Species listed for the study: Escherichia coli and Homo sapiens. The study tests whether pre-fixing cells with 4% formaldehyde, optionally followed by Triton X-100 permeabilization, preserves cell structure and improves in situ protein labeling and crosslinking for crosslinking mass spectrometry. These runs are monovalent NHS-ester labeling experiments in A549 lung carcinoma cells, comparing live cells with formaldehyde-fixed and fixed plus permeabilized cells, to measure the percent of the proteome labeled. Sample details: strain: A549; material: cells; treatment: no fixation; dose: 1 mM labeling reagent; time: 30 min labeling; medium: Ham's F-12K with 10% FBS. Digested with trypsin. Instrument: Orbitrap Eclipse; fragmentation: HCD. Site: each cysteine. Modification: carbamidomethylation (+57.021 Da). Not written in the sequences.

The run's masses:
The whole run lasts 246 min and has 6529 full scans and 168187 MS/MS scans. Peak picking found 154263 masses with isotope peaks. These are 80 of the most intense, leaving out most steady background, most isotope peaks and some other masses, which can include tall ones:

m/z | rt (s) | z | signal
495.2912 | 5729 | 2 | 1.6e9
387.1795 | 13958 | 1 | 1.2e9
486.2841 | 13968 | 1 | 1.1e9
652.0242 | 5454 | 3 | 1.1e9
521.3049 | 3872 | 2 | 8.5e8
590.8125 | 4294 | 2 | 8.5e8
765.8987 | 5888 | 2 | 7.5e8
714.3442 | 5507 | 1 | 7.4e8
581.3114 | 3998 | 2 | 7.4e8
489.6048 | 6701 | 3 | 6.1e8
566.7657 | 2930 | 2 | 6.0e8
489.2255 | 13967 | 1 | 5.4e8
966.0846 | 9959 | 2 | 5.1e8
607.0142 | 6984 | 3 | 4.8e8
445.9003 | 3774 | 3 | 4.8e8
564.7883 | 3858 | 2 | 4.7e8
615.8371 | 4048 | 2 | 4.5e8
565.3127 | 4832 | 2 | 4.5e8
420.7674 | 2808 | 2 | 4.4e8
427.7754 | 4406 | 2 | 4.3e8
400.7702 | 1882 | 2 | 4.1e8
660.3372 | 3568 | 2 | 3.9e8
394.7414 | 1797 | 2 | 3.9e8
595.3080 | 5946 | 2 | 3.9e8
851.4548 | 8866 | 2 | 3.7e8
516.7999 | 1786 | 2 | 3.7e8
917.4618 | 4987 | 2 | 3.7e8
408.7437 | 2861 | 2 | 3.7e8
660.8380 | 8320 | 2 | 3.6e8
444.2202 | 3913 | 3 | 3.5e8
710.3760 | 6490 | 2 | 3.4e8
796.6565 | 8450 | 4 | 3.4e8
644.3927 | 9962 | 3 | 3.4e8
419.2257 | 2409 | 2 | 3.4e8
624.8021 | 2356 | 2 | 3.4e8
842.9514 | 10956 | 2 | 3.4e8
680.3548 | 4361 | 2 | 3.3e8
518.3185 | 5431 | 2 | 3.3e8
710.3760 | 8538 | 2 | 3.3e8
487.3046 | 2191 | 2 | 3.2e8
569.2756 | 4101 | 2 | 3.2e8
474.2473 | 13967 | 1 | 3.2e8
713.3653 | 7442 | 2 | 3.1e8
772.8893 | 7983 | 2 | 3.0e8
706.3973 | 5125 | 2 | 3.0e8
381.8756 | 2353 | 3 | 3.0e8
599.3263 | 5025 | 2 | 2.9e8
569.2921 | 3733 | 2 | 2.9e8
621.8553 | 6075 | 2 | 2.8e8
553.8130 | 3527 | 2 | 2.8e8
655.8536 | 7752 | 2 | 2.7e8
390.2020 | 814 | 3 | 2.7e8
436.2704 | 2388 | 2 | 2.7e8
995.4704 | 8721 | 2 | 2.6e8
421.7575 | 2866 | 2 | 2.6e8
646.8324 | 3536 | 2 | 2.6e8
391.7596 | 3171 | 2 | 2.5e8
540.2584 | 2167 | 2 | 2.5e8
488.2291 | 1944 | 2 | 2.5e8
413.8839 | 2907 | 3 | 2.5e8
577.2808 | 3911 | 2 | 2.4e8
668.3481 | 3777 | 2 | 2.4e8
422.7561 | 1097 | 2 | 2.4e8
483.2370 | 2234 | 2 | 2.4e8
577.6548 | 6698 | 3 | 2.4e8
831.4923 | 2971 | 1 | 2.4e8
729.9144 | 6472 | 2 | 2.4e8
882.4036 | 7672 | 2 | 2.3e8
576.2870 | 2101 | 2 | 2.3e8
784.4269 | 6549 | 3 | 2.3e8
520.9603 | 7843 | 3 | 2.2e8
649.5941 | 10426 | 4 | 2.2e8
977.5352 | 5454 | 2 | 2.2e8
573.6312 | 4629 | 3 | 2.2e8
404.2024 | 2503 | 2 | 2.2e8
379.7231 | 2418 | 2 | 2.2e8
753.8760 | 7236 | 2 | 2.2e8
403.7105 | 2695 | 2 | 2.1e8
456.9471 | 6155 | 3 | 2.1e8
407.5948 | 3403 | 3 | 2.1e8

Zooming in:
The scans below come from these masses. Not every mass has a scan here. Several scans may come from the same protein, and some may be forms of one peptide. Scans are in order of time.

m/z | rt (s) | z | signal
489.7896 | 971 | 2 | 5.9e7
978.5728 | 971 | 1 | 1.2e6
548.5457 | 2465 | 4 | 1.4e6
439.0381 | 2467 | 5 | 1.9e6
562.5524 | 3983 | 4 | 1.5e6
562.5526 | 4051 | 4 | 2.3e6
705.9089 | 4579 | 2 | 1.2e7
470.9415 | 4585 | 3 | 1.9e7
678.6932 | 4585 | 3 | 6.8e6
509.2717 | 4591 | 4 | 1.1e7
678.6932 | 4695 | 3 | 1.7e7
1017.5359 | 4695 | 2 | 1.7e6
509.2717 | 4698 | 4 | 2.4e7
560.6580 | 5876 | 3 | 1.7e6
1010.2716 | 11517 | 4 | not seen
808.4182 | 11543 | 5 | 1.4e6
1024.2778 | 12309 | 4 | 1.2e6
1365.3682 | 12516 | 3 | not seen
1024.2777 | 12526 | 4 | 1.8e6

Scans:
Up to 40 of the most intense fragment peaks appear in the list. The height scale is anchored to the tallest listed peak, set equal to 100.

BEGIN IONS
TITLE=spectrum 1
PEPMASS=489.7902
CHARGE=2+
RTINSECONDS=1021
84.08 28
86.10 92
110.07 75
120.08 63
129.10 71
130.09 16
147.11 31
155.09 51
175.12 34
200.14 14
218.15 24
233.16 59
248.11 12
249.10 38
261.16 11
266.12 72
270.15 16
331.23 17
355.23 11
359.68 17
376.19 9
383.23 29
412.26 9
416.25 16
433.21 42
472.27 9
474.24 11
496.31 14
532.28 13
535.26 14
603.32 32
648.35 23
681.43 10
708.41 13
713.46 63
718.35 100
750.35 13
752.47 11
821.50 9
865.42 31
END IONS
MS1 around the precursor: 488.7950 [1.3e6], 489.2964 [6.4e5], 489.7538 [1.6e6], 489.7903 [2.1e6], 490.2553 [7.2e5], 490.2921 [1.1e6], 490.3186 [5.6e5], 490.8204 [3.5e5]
Explained peaks:
| m/z | ion |
|---|---|
| 84.08 | immonium K-NH3 |
| 86.10 | immonium L/I |
| 110.07 | immonium H |
| 129.10 | y1-H2O |
| 130.09 | y1-NH3 |
| 147.11 | y1 |
| 200.14 | y2-H2O |
| 218.15 | y2 |
| 248.11 | b2-H2O |
| 249.10 | b2-NH3 |
| 266.12 | b2 |
| 270.15 | int. PTA |
| 331.23 | y3 |
| 383.23 | int. PTAI |
| 412.26 | y8-H2O 2+ |
| 496.31 | int. PTAII |
| 535.26 | b5 |
| 648.35 | b6 |
| 713.46 | y7 |
Putative peptide: HQPTAIIAK
Match confidence: 0.99
From: Transketolase (TKT, P29401)
Looks chimeric with: LFDANKDR (2+), giving y1 175.12, b2 261.16, b3 376.19, y4 532.28, y5 603.32, y6 718.35, y7 865.42

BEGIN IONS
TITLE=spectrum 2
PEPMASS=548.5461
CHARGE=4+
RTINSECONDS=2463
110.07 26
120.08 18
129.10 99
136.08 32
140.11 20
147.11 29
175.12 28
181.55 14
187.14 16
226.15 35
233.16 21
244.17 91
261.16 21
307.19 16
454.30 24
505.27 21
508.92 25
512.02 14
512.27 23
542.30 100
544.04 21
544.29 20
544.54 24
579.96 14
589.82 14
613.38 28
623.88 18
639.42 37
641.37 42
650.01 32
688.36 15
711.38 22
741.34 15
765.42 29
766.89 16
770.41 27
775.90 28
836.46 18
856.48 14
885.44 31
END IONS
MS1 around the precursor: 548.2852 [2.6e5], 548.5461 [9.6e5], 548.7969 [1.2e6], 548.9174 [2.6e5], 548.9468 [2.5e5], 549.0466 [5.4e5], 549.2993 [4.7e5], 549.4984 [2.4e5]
Explained peaks:
| m/z | ion |
|---|---|
| 110.07 | immonium H |
| 129.10 | y1-H2O |
| 147.11 | y1 |
| 226.15 | y2-H2O |
| 244.17 | y2 |
| 454.30 | y4 |
| 542.30 | b6 |
| 544.04 | parent-H2O 4+ |
| 544.29 | parent-NH3 4+ |
| 544.54 | parent-NH3 4+ isotope |
| 579.96 | b16 3+ |
| 589.82 | y10 2+ |
| 613.38 | a7 |
| 639.42 | y6 |
| 641.37 | b7 |
| 650.01 | b18 3+ |
| 711.38 | y12 2+ |
| 766.89 | y13-H2O 2+ |
| 770.41 | b8 |
| 775.90 | y13 2+ |
| 885.44 | b9 |
Putative peptide: GRGITGVEDKESWHGKPLPK
Match confidence: 0.90
From: Transketolase (TKT, P29401)

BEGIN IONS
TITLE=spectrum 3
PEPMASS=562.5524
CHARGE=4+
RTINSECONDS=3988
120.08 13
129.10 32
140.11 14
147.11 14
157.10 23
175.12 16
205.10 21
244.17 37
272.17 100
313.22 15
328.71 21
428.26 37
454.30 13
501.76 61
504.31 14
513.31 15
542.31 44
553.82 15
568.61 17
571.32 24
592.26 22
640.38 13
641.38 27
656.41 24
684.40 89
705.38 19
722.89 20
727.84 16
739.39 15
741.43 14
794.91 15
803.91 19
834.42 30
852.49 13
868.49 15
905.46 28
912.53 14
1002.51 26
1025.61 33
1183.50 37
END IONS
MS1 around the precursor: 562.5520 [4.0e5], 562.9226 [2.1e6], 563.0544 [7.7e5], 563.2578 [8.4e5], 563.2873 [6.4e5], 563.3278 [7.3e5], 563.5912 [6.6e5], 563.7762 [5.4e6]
Explained peaks:
| m/z | ion |
|---|---|
| 129.10 | y1-H2O |
| 147.11 | y1 |
| 244.17 | y2 |
| 428.26 | int. RGIT |
| 454.30 | y4 |
| 542.31 | b6 |
| 641.38 | b7 |
| 739.39 | y12 2+ |
| 794.91 | y13-H2O 2+ |
| 803.91 | y13 2+ |
Putative peptide: GRGITGVEDK[Propionyl]ESWHGKPLPK
Match confidence: 0.25
Other candidates: GRGITGVEDKESWHGK[Propionyl]PLPK (confidence 0.10); something unlisted (confidence 0.65)
These differ only in where the modification sits.
From: Transketolase (TKT, P29401), if the peptide is right

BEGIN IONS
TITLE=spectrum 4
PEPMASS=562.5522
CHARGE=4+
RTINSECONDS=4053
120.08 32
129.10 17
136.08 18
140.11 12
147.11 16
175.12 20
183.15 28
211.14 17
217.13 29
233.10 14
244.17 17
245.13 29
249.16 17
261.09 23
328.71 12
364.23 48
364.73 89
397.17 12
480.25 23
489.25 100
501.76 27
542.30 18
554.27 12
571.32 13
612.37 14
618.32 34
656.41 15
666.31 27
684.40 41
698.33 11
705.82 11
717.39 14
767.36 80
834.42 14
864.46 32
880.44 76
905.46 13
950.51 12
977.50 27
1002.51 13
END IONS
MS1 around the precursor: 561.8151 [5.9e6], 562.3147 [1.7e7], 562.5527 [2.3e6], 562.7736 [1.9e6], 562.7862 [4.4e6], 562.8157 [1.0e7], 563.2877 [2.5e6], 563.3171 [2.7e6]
Explained peaks:
| m/z | ion |
|---|---|
| 129.10 | y1-H2O |
| 147.11 | y1 |
| 244.17 | y2 |
| 542.30 | b6 |
| 1002.51 | b18 2+ |
Putative peptide: GRGITGVEDK[Propionyl]ESWHGKPLPK
Match confidence: 0.15
Other candidates: GRGITGVEDKESWHGK[Propionyl]PLPK (confidence 0.10); something unlisted (confidence 0.75)
These differ only in where the modification sits.
From: Transketolase (TKT, P29401), if the peptide is right

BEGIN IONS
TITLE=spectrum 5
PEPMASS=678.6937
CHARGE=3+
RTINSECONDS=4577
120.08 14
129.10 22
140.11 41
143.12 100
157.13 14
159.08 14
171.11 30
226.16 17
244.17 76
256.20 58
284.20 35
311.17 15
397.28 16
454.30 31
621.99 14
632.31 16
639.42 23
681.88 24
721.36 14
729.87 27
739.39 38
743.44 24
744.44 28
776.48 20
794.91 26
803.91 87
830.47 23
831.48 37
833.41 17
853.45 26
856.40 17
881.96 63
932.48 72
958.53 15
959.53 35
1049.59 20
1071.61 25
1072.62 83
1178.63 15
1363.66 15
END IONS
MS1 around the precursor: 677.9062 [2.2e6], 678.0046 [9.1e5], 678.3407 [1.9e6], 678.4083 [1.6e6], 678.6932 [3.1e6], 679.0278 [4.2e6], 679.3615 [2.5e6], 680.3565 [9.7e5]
Compared with scan 2, this peptide measures about 157.10 Da lighter. Shared peaks include scan 2's y2, y4 and y6.
Explained peaks:
| m/z | ion |
|---|---|
| 129.10 | y1-H2O |
| 143.12 | a2 |
| 159.08 | int. TG |
| 171.11 | b2 |
| 226.16 | y2-H2O |
| 244.17 | y2 |
| 311.17 | b4-H2O |
| 454.30 | y4 |
| 621.99 | y16 3+ |
| 639.42 | y6 |
| 681.88 | y11 2+ |
| 739.39 | y12 2+ |
| 776.48 | y7 |
| 794.91 | y13-H2O 2+ |
| 803.91 | y13 2+ |
| 853.45 | y14 2+ |
| 881.96 | y15 2+ |
| 932.48 | y16 2+ |
| 1049.59 | y9 |
| 1178.63 | y10 |
Putative peptide: GITGVEDK[Propionyl]ESWHGKPLPK
Match confidence: 0.90
From: Transketolase (TKT, P29401)

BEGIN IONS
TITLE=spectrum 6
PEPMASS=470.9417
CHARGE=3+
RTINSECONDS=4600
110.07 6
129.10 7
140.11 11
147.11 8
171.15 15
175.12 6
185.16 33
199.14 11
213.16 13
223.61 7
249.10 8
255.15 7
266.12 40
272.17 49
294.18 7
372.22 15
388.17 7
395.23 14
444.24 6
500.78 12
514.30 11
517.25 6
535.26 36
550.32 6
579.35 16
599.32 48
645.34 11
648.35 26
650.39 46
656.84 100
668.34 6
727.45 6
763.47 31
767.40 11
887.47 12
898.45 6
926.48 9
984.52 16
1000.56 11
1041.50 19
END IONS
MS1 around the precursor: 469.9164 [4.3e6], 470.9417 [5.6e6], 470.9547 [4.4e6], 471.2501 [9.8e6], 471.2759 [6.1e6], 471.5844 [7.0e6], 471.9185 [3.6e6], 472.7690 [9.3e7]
Against scan 1, this peptide measures about 432.24 Da heavier. Shared peaks include scan 1's b2, b5, b6 and y1. Shifted by that mass: that scan's y2 to 650.39 (y5 here), y3 to 763.47 (y6 here).
Explained peaks:
| m/z | ion |
|---|---|
| 110.07 | immonium H |
| 129.10 | y1-H2O |
| 147.11 | y1 |
| 223.61 | b4-H2O 2+ |
| 249.10 | b2-NH3 |
| 266.12 | b2 |
| 294.18 | y2 |
| 395.23 | y3 |
| 517.25 | b5-H2O |
| 535.26 | b5 |
| 550.32 | b10-H2O 2+ |
| 579.35 | y4 |
| 648.35 | b6 |
| 650.39 | y5 |
| 763.47 | y6 |
Putative peptide: HQPTAIIAK[Propionyl]TFK
Match confidence: 0.90
From: Transketolase (TKT, P29401)

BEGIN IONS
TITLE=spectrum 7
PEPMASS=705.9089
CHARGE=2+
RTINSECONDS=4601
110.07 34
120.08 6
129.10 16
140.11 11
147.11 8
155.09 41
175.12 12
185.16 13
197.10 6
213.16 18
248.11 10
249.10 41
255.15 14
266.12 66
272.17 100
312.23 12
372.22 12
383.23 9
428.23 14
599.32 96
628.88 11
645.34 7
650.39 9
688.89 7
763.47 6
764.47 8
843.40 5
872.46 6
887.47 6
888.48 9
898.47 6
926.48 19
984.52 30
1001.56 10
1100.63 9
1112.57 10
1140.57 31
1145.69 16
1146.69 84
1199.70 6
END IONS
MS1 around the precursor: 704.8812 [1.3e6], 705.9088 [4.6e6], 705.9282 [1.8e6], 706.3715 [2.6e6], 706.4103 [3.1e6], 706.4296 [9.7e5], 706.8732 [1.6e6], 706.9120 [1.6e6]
Explained peaks:
| m/z | ion |
|---|---|
| 110.07 | immonium H |
| 120.08 | immonium F |
| 129.10 | y1-H2O |
| 147.11 | y1 |
| 248.11 | b2-H2O |
| 249.10 | b2-NH3 |
| 266.12 | b2 |
| 383.23 | int. PTAI |
| 650.39 | y5 |
| 763.47 | y6 |
| 1145.69 | y10 |
Putative peptide: HQPTAIIAK[Propionyl]TFK
Match confidence: 0.40
Other candidates: something unlisted (confidence 0.60)
From: Transketolase (TKT, P29401), if the peptide is right

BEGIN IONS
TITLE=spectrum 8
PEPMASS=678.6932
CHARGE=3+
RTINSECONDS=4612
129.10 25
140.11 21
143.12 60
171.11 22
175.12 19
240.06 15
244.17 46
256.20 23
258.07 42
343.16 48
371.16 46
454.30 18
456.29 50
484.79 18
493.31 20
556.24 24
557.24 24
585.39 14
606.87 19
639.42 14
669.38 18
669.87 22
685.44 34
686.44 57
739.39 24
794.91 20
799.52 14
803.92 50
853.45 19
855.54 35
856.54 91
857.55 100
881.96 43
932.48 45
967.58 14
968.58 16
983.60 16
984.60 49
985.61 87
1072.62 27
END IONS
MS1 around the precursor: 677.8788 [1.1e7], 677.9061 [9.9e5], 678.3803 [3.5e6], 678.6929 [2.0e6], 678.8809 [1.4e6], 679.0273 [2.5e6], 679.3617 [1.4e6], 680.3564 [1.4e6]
Explained peaks:
| m/z | ion |
|---|---|
| 129.10 | y1-H2O |
| 143.12 | a2 |
| 171.11 | b2 |
| 244.17 | y2 |
| 454.30 | y4 |
| 639.42 | y6 |
| 739.39 | y12 2+ |
| 794.91 | y13-H2O 2+ |
| 803.92 | y13 2+ |
| 853.45 | y14 2+ |
| 881.96 | y15 2+ |
| 932.48 | y16 2+ |
Putative peptide: GITGVEDK[Propionyl]ESWHGKPLPK
Match confidence: 0.30
Other candidates: something unlisted (confidence 0.70)
From: Transketolase (TKT, P29401), if the peptide is right

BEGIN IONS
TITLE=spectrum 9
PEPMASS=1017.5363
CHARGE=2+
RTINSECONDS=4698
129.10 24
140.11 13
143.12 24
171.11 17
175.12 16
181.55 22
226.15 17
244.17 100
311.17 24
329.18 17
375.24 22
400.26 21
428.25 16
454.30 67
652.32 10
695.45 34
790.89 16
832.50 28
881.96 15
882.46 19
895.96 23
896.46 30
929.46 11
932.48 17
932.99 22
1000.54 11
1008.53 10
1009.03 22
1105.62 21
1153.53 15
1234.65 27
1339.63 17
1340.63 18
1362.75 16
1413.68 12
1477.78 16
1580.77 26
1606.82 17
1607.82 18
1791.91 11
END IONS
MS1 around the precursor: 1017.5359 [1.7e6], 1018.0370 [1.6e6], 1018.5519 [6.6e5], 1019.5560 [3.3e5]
The same neutral mass as scan 5, at another charge, but 2 min later. A modification may sit on another residue here, which would move the fragments between the two sites. Recurring here: scan 5's b2, y2, y4, y15 2+ and y16 2+.
Explained peaks:
| m/z | ion |
|---|---|
| 129.10 | y1-H2O |
| 143.12 | a2 |
| 171.11 | b2 |
| 226.15 | y2-H2O |
| 244.17 | y2 |
| 311.17 | b4-H2O |
| 329.18 | b4 |
| 400.26 | a5 |
| 428.25 | b5 |
| 454.30 | y4 |
| 695.45 | y6 |
| 790.89 | b14 2+ |
| 832.50 | y7 |
| 881.96 | y15 2+ |
| 882.46 | y15 2+ isotope |
| 895.96 | b16 2+ |
| 896.46 | b16 2+ isotope |
| 929.46 | b9 |
| 932.48 | y16 2+ |
| 932.99 | y16 2+ isotope |
| 1008.53 | parent-H2O 2+ |
| 1009.03 | parent-NH3 2+ |
| 1105.62 | y9 |
| 1234.65 | y10 |
| 1339.63 | b12 |
| 1340.63 | b12 isotope |
| 1362.75 | y11 |
| 1477.78 | y12 |
| 1580.77 | b14 |
| 1606.82 | y13 |
| 1607.82 | y13 isotope |
Putative peptide: GITGVEDKESWHGK[Propionyl]PLPK
Match confidence: 0.90
From: Transketolase (TKT, P29401)

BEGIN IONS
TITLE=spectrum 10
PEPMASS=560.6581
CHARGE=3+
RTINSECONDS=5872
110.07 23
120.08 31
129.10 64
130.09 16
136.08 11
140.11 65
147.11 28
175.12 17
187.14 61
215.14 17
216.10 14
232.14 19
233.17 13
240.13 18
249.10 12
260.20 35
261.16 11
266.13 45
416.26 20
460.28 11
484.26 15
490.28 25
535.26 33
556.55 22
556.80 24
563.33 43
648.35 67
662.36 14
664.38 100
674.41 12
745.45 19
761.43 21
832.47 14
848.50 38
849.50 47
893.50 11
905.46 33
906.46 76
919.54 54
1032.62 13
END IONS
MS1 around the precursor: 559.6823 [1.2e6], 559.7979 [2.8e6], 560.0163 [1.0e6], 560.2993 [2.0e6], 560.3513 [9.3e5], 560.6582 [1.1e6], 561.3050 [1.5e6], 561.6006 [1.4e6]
Against scan 6, this peptide measures about 269.15 Da heavier. Recurring here: scan 6's b2, b5 and b6. Moved by the same mass: scan 6's y1 to 416.26 (y3 here), y2 to 563.33 (y4 here), y3 to 664.38 (y5 here), y4 to 848.50 (y6 here), y5 to 919.54 (y7 here).
Explained peaks:
| m/z | ion |
|---|---|
| 110.07 | immonium H |
| 120.08 | immonium F |
| 175.12 | y1 |
| 232.14 | y2 |
| 249.10 | b2-NH3 |
| 266.13 | b2 |
| 416.26 | y3 |
| 460.28 | y7 2+ |
| 535.26 | b5 |
| 563.33 | y4 |
| 648.35 | b6 |
| 664.38 | y5 |
| 761.43 | b7 |
| 832.47 | b8 |
| 848.50 | y6 |
| 919.54 | y7 |
| 1032.62 | y8 |
Putative peptide: HQPTAIIAK[Propionyl]TFK[Propionyl]GR
Match confidence: 0.90
From: Transketolase (TKT, P29401)

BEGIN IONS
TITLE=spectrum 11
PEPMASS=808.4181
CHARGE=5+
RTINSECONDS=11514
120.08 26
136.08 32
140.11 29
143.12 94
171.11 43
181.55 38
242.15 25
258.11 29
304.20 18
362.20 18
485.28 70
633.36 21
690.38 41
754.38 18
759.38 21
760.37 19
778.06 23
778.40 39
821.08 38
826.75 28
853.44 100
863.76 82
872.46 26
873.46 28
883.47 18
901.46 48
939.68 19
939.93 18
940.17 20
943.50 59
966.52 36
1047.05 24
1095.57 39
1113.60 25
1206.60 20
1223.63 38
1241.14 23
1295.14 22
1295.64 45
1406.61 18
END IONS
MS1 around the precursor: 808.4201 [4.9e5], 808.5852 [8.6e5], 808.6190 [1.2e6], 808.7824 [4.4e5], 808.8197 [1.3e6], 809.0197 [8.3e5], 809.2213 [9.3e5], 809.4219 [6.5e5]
Explained peaks:
| m/z | ion |
|---|---|
| 136.08 | immonium Y |
| 143.12 | a2 |
| 171.11 | b2 |
| 242.15 | int. QI |
| 258.11 | int. EQ |
| 362.20 | y3 |
| 690.38 | y6 |
| 754.38 | b20 3+ |
| 778.06 | b21 3+ |
| 778.40 | b21 3+ isotope |
| 821.08 | b22 3+ |
| 853.44 | y7 |
| 863.76 | b23 3+ |
| 901.46 | b24 3+ |
| 966.52 | y8 |
| 1095.57 | y9 |
| 1206.60 | y10-NH3 |
| 1223.63 | y10 |
| 1295.14 | b23 2+ |
| 1295.64 | b23 2+ isotope |
Putative peptide: GITGVEDK[Propionyl]ESWHGKPLPKNMAEQIIQEIYSQIQSK
Match confidence: 0.15
Other candidates: GITGVEDKESWHGKPLPK[Propionyl]NMAEQIIQEIYSQIQSK (confidence 0.15); GITGVEDKESWHGK[Propionyl]PLPKNMAEQIIQEIYSQIQSK (confidence 0.05); something unlisted (confidence 0.65)
These differ only in where the modification sits.
From: Transketolase (TKT, P29401), if the peptide is right

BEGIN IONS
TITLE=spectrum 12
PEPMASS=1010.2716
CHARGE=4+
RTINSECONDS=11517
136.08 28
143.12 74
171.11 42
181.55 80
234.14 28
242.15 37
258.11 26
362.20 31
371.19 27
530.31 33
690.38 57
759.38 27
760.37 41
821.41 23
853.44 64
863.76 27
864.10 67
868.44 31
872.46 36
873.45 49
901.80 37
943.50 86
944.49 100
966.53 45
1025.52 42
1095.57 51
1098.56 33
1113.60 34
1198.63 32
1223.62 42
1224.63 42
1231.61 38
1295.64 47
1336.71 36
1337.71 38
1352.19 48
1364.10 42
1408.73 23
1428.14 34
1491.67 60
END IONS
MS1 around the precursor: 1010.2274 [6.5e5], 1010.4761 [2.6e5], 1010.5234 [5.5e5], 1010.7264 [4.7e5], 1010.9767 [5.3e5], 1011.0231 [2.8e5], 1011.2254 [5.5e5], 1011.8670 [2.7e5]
Explained peaks:
| m/z | ion |
|---|---|
| 136.08 | immonium Y |
| 143.12 | a2 |
| 171.11 | b2 |
| 234.14 | y2 |
| 362.20 | y3 |
| 371.19 | int. EQI |
| 690.38 | y6 |
| 853.44 | y7 |
| 863.76 | b23 3+ |
| 864.10 | b23 3+ isotope |
| 966.53 | y8 |
| 1095.57 | y9 |
| 1223.62 | y10 |
| 1224.63 | y10 isotope |
| 1336.71 | y11 |
| 1337.71 | y11 isotope |
Putative peptide: GITGVEDK[Propionyl]ESWHGKPLPKNMAEQIIQEIYSQIQSK
Match confidence: 0.15
Other candidates: GITGVEDKESWHGKPLPK[Propionyl]NMAEQIIQEIYSQIQSK (confidence 0.15); GITGVEDKESWHGK[Propionyl]PLPKNMAEQIIQEIYSQIQSK (confidence 0.05); something unlisted (confidence 0.65)
These differ only in where the modification sits.
From: Transketolase (TKT, P29401), if the peptide is right

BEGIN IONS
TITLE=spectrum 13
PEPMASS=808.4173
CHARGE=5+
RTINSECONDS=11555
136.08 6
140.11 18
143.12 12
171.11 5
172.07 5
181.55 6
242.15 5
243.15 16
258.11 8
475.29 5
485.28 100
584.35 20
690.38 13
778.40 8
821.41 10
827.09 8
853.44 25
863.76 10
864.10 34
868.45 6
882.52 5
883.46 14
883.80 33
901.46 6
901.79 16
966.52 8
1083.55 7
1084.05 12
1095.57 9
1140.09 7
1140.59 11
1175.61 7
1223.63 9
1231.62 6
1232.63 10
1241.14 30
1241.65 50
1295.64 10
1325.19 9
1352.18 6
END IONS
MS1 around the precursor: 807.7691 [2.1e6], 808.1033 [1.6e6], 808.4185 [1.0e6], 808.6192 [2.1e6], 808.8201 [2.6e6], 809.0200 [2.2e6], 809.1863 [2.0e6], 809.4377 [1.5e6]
Explained peaks:
| m/z | ion |
|---|---|
| 136.08 | immonium Y |
| 143.12 | a2 |
| 171.11 | b2 |
| 475.29 | y4 |
| 690.38 | y6 |
| 853.44 | y7 |
| 863.76 | b23 3+ |
| 901.46 | b24 3+ |
| 901.79 | b24 3+ isotope |
| 966.52 | y8 |
| 1095.57 | y9 |
| 1223.63 | y10 |
Putative peptide: GITGVEDKESWHGKPLPK[Propionyl]NMAEQIIQEIYSQIQSK
Match confidence: 0.15
Other candidates: GITGVEDK[Propionyl]ESWHGKPLPKNMAEQIIQEIYSQIQSK (confidence 0.10); GITGVEDKESWHGK[Propionyl]PLPKNMAEQIIQEIYSQIQSK (confidence 0.10); something unlisted (confidence 0.65)
These differ only in where the modification sits.
From: Transketolase (TKT, P29401), if the peptide is right

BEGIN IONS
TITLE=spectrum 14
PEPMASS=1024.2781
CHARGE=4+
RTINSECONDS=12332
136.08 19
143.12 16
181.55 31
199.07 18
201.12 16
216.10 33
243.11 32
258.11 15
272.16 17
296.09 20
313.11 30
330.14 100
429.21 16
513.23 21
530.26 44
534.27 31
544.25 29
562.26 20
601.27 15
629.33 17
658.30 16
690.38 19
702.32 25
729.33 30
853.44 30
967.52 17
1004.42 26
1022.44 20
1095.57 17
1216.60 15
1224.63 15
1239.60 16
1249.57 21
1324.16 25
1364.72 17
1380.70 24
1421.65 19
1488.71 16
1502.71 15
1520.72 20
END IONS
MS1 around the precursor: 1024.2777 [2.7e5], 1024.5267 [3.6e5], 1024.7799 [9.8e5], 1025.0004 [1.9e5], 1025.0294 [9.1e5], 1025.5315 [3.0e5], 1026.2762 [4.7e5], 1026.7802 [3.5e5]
Explained peaks:
| m/z | ion |
|---|---|
| 136.08 | immonium Y |
| 143.12 | a2 |
| 272.16 | b3 |
| 690.38 | y6 |
| 853.44 | y7 |
| 1095.57 | y9 |
Putative peptide: GITGVEDK[Propionyl]ESWHGKPLPK[Propionyl]NMAEQIIQEIYSQIQSK
Match confidence: 0.15
Other candidates: GITGVEDK[Propionyl]ESWHGK[Propionyl]PLPKNMAEQIIQEIYSQIQSK (confidence 0.10); GITGVEDKESWHGK[Propionyl]PLPK[Propionyl]NMAEQIIQEIYSQIQSK (confidence 0.10); something unlisted (confidence 0.65)
These differ only in where the modification sits.
From: Transketolase (TKT, P29401), if the peptide is right

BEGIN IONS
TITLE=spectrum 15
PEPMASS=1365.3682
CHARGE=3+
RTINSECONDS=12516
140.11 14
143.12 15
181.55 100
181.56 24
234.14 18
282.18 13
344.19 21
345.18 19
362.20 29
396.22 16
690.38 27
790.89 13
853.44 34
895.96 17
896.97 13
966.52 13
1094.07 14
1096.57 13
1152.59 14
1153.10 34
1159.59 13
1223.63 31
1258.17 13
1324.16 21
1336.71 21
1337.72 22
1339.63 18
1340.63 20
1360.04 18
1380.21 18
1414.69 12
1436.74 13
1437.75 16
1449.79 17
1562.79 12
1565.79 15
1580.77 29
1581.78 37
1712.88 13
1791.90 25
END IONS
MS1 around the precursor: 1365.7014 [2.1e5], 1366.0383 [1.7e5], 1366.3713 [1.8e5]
Explained peaks:
| m/z | ion |
|---|---|
| 143.12 | a2 |
| 234.14 | y2 |
| 282.18 | int. K[Propionyl]P |
| 344.19 | y3-H2O |
| 345.18 | y3-NH3 |
| 362.20 | y3 |
| 396.22 | int. PK[Propionyl]N |
| 690.38 | y6 |
| 790.89 | b14 2+ |
| 853.44 | y7 |
| 895.96 | b16 2+ |
| 966.52 | y8 |
| 1152.59 | y19 2+ |
| 1223.63 | y10 |
| 1336.71 | y11 |
| 1337.72 | y11 isotope |
| 1339.63 | b12 |
| 1340.63 | b12 isotope |
| 1437.75 | y24-H2O 2+ |
| 1449.79 | y12 |
| 1580.77 | b14 |
| 1581.78 | b14 isotope |
Putative peptide: GITGVEDKESWHGK[Propionyl]PLPK[Propionyl]NMAEQIIQEIYSQIQSK
Match confidence: 0.35
Other candidates: something unlisted (confidence 0.65)
From: Transketolase (TKT, P29401), if the peptide is right

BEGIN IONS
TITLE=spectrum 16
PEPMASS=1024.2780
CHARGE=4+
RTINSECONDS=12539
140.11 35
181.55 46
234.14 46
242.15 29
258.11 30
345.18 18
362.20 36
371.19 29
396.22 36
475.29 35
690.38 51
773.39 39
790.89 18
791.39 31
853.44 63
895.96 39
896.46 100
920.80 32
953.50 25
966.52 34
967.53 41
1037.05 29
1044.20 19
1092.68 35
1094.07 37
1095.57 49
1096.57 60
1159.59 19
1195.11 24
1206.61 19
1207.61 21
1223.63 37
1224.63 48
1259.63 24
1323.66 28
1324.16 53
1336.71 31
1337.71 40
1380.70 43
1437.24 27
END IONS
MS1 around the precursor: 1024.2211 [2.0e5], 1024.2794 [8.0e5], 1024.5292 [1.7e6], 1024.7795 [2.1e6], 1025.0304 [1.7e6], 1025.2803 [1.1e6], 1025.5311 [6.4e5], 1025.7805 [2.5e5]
Explained peaks:
| m/z | ion |
|---|---|
| 234.14 | y2 |
| 345.18 | y3-NH3 |
| 362.20 | y3 |
| 371.19 | int. EQI |
| 396.22 | int. PK[Propionyl]N |
| 475.29 | y4 |
| 690.38 | y6 |
| 790.89 | b14 2+ |
| 791.39 | b14 2+ isotope |
| 853.44 | y7 |
| 895.96 | b16 2+ |
| 966.52 | y8 |
| 1095.57 | y9 |
| 1096.57 | y9 isotope |
| 1206.61 | y10-NH3 |
| 1207.61 | y10-NH3 isotope |
| 1223.63 | y10 |
| 1224.63 | y10 isotope |
| 1336.71 | y11 |
| 1337.71 | y11 isotope |
Putative peptide: GITGVEDKESWHGK[Propionyl]PLPK[Propionyl]NMAEQIIQEIYSQIQSK
Match confidence: 0.20
Other candidates: GITGVEDK[Propionyl]ESWHGKPLPK[Propionyl]NMAEQIIQEIYSQIQSK (confidence 0.15); something unlisted (confidence 0.65)
These differ only in where the modification sits.
From: Transketolase (TKT, P29401), if the peptide is right

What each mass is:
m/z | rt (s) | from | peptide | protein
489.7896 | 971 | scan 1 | HQPTAIIAK | TKT
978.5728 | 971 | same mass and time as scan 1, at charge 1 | HQPTAIIAK | TKT
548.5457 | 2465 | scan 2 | GRGITGVEDKESWHGKPLPK | TKT
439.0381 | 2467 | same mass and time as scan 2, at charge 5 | GRGITGVEDKESWHGKPLPK | TKT
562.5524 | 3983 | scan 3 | GRGITGVEDK[Propionyl]ESWHGKPLPK (only a guess) | TKT, if the peptide is right
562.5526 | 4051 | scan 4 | GRGITGVEDK[Propionyl]ESWHGKPLPK (only a guess) | TKT, if the peptide is right
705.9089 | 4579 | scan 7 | HQPTAIIAK[Propionyl]TFK (only a guess) | TKT, if the peptide is right
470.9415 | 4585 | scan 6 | HQPTAIIAK[Propionyl]TFK | TKT
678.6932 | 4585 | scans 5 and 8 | GITGVEDK[Propionyl]ESWHGKPLPK | TKT
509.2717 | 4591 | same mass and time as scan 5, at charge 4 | GITGVEDK[Propionyl]ESWHGKPLPK | TKT
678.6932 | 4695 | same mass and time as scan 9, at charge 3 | GITGVEDKESWHGK[Propionyl]PLPK | TKT
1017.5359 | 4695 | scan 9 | GITGVEDKESWHGK[Propionyl]PLPK | TKT
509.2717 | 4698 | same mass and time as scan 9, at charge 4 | GITGVEDKESWHGK[Propionyl]PLPK | TKT
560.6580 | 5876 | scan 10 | HQPTAIIAK[Propionyl]TFK[Propionyl]GR | TKT
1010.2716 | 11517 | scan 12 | GITGVEDK[Propionyl]ESWHGKPLPKNMAEQIIQEIYSQIQSK (only a guess) | TKT, if the peptide is right
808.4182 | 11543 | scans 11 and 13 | GITGVEDK[Propionyl]ESWHGKPLPKNMAEQIIQEIYSQIQSK (only a guess) | TKT, if the peptide is right
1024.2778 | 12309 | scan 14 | GITGVEDK[Propionyl]ESWHGKPLPK[Propionyl]NMAEQIIQEIYSQIQSK (only a guess) | TKT, if the peptide is right
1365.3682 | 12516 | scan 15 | GITGVEDKESWHGK[Propionyl]PLPK[Propionyl]NMAEQIIQEIYSQIQSK (only a guess) | TKT, if the peptide is right
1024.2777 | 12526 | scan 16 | GITGVEDKESWHGK[Propionyl]PLPK[Propionyl]NMAEQIIQEIYSQIQSK (only a guess) | TKT, if the peptide is right

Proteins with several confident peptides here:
- Scans 1, 2, 5, 6, 9 and 10: 5 peptides of Transketolase (TKT, P29401). These scans cover residues 233-264 of its 623 residues. Scans 3, 4, 7, 8, 11, 12, 13, 14, 15 and 16 may belong here too.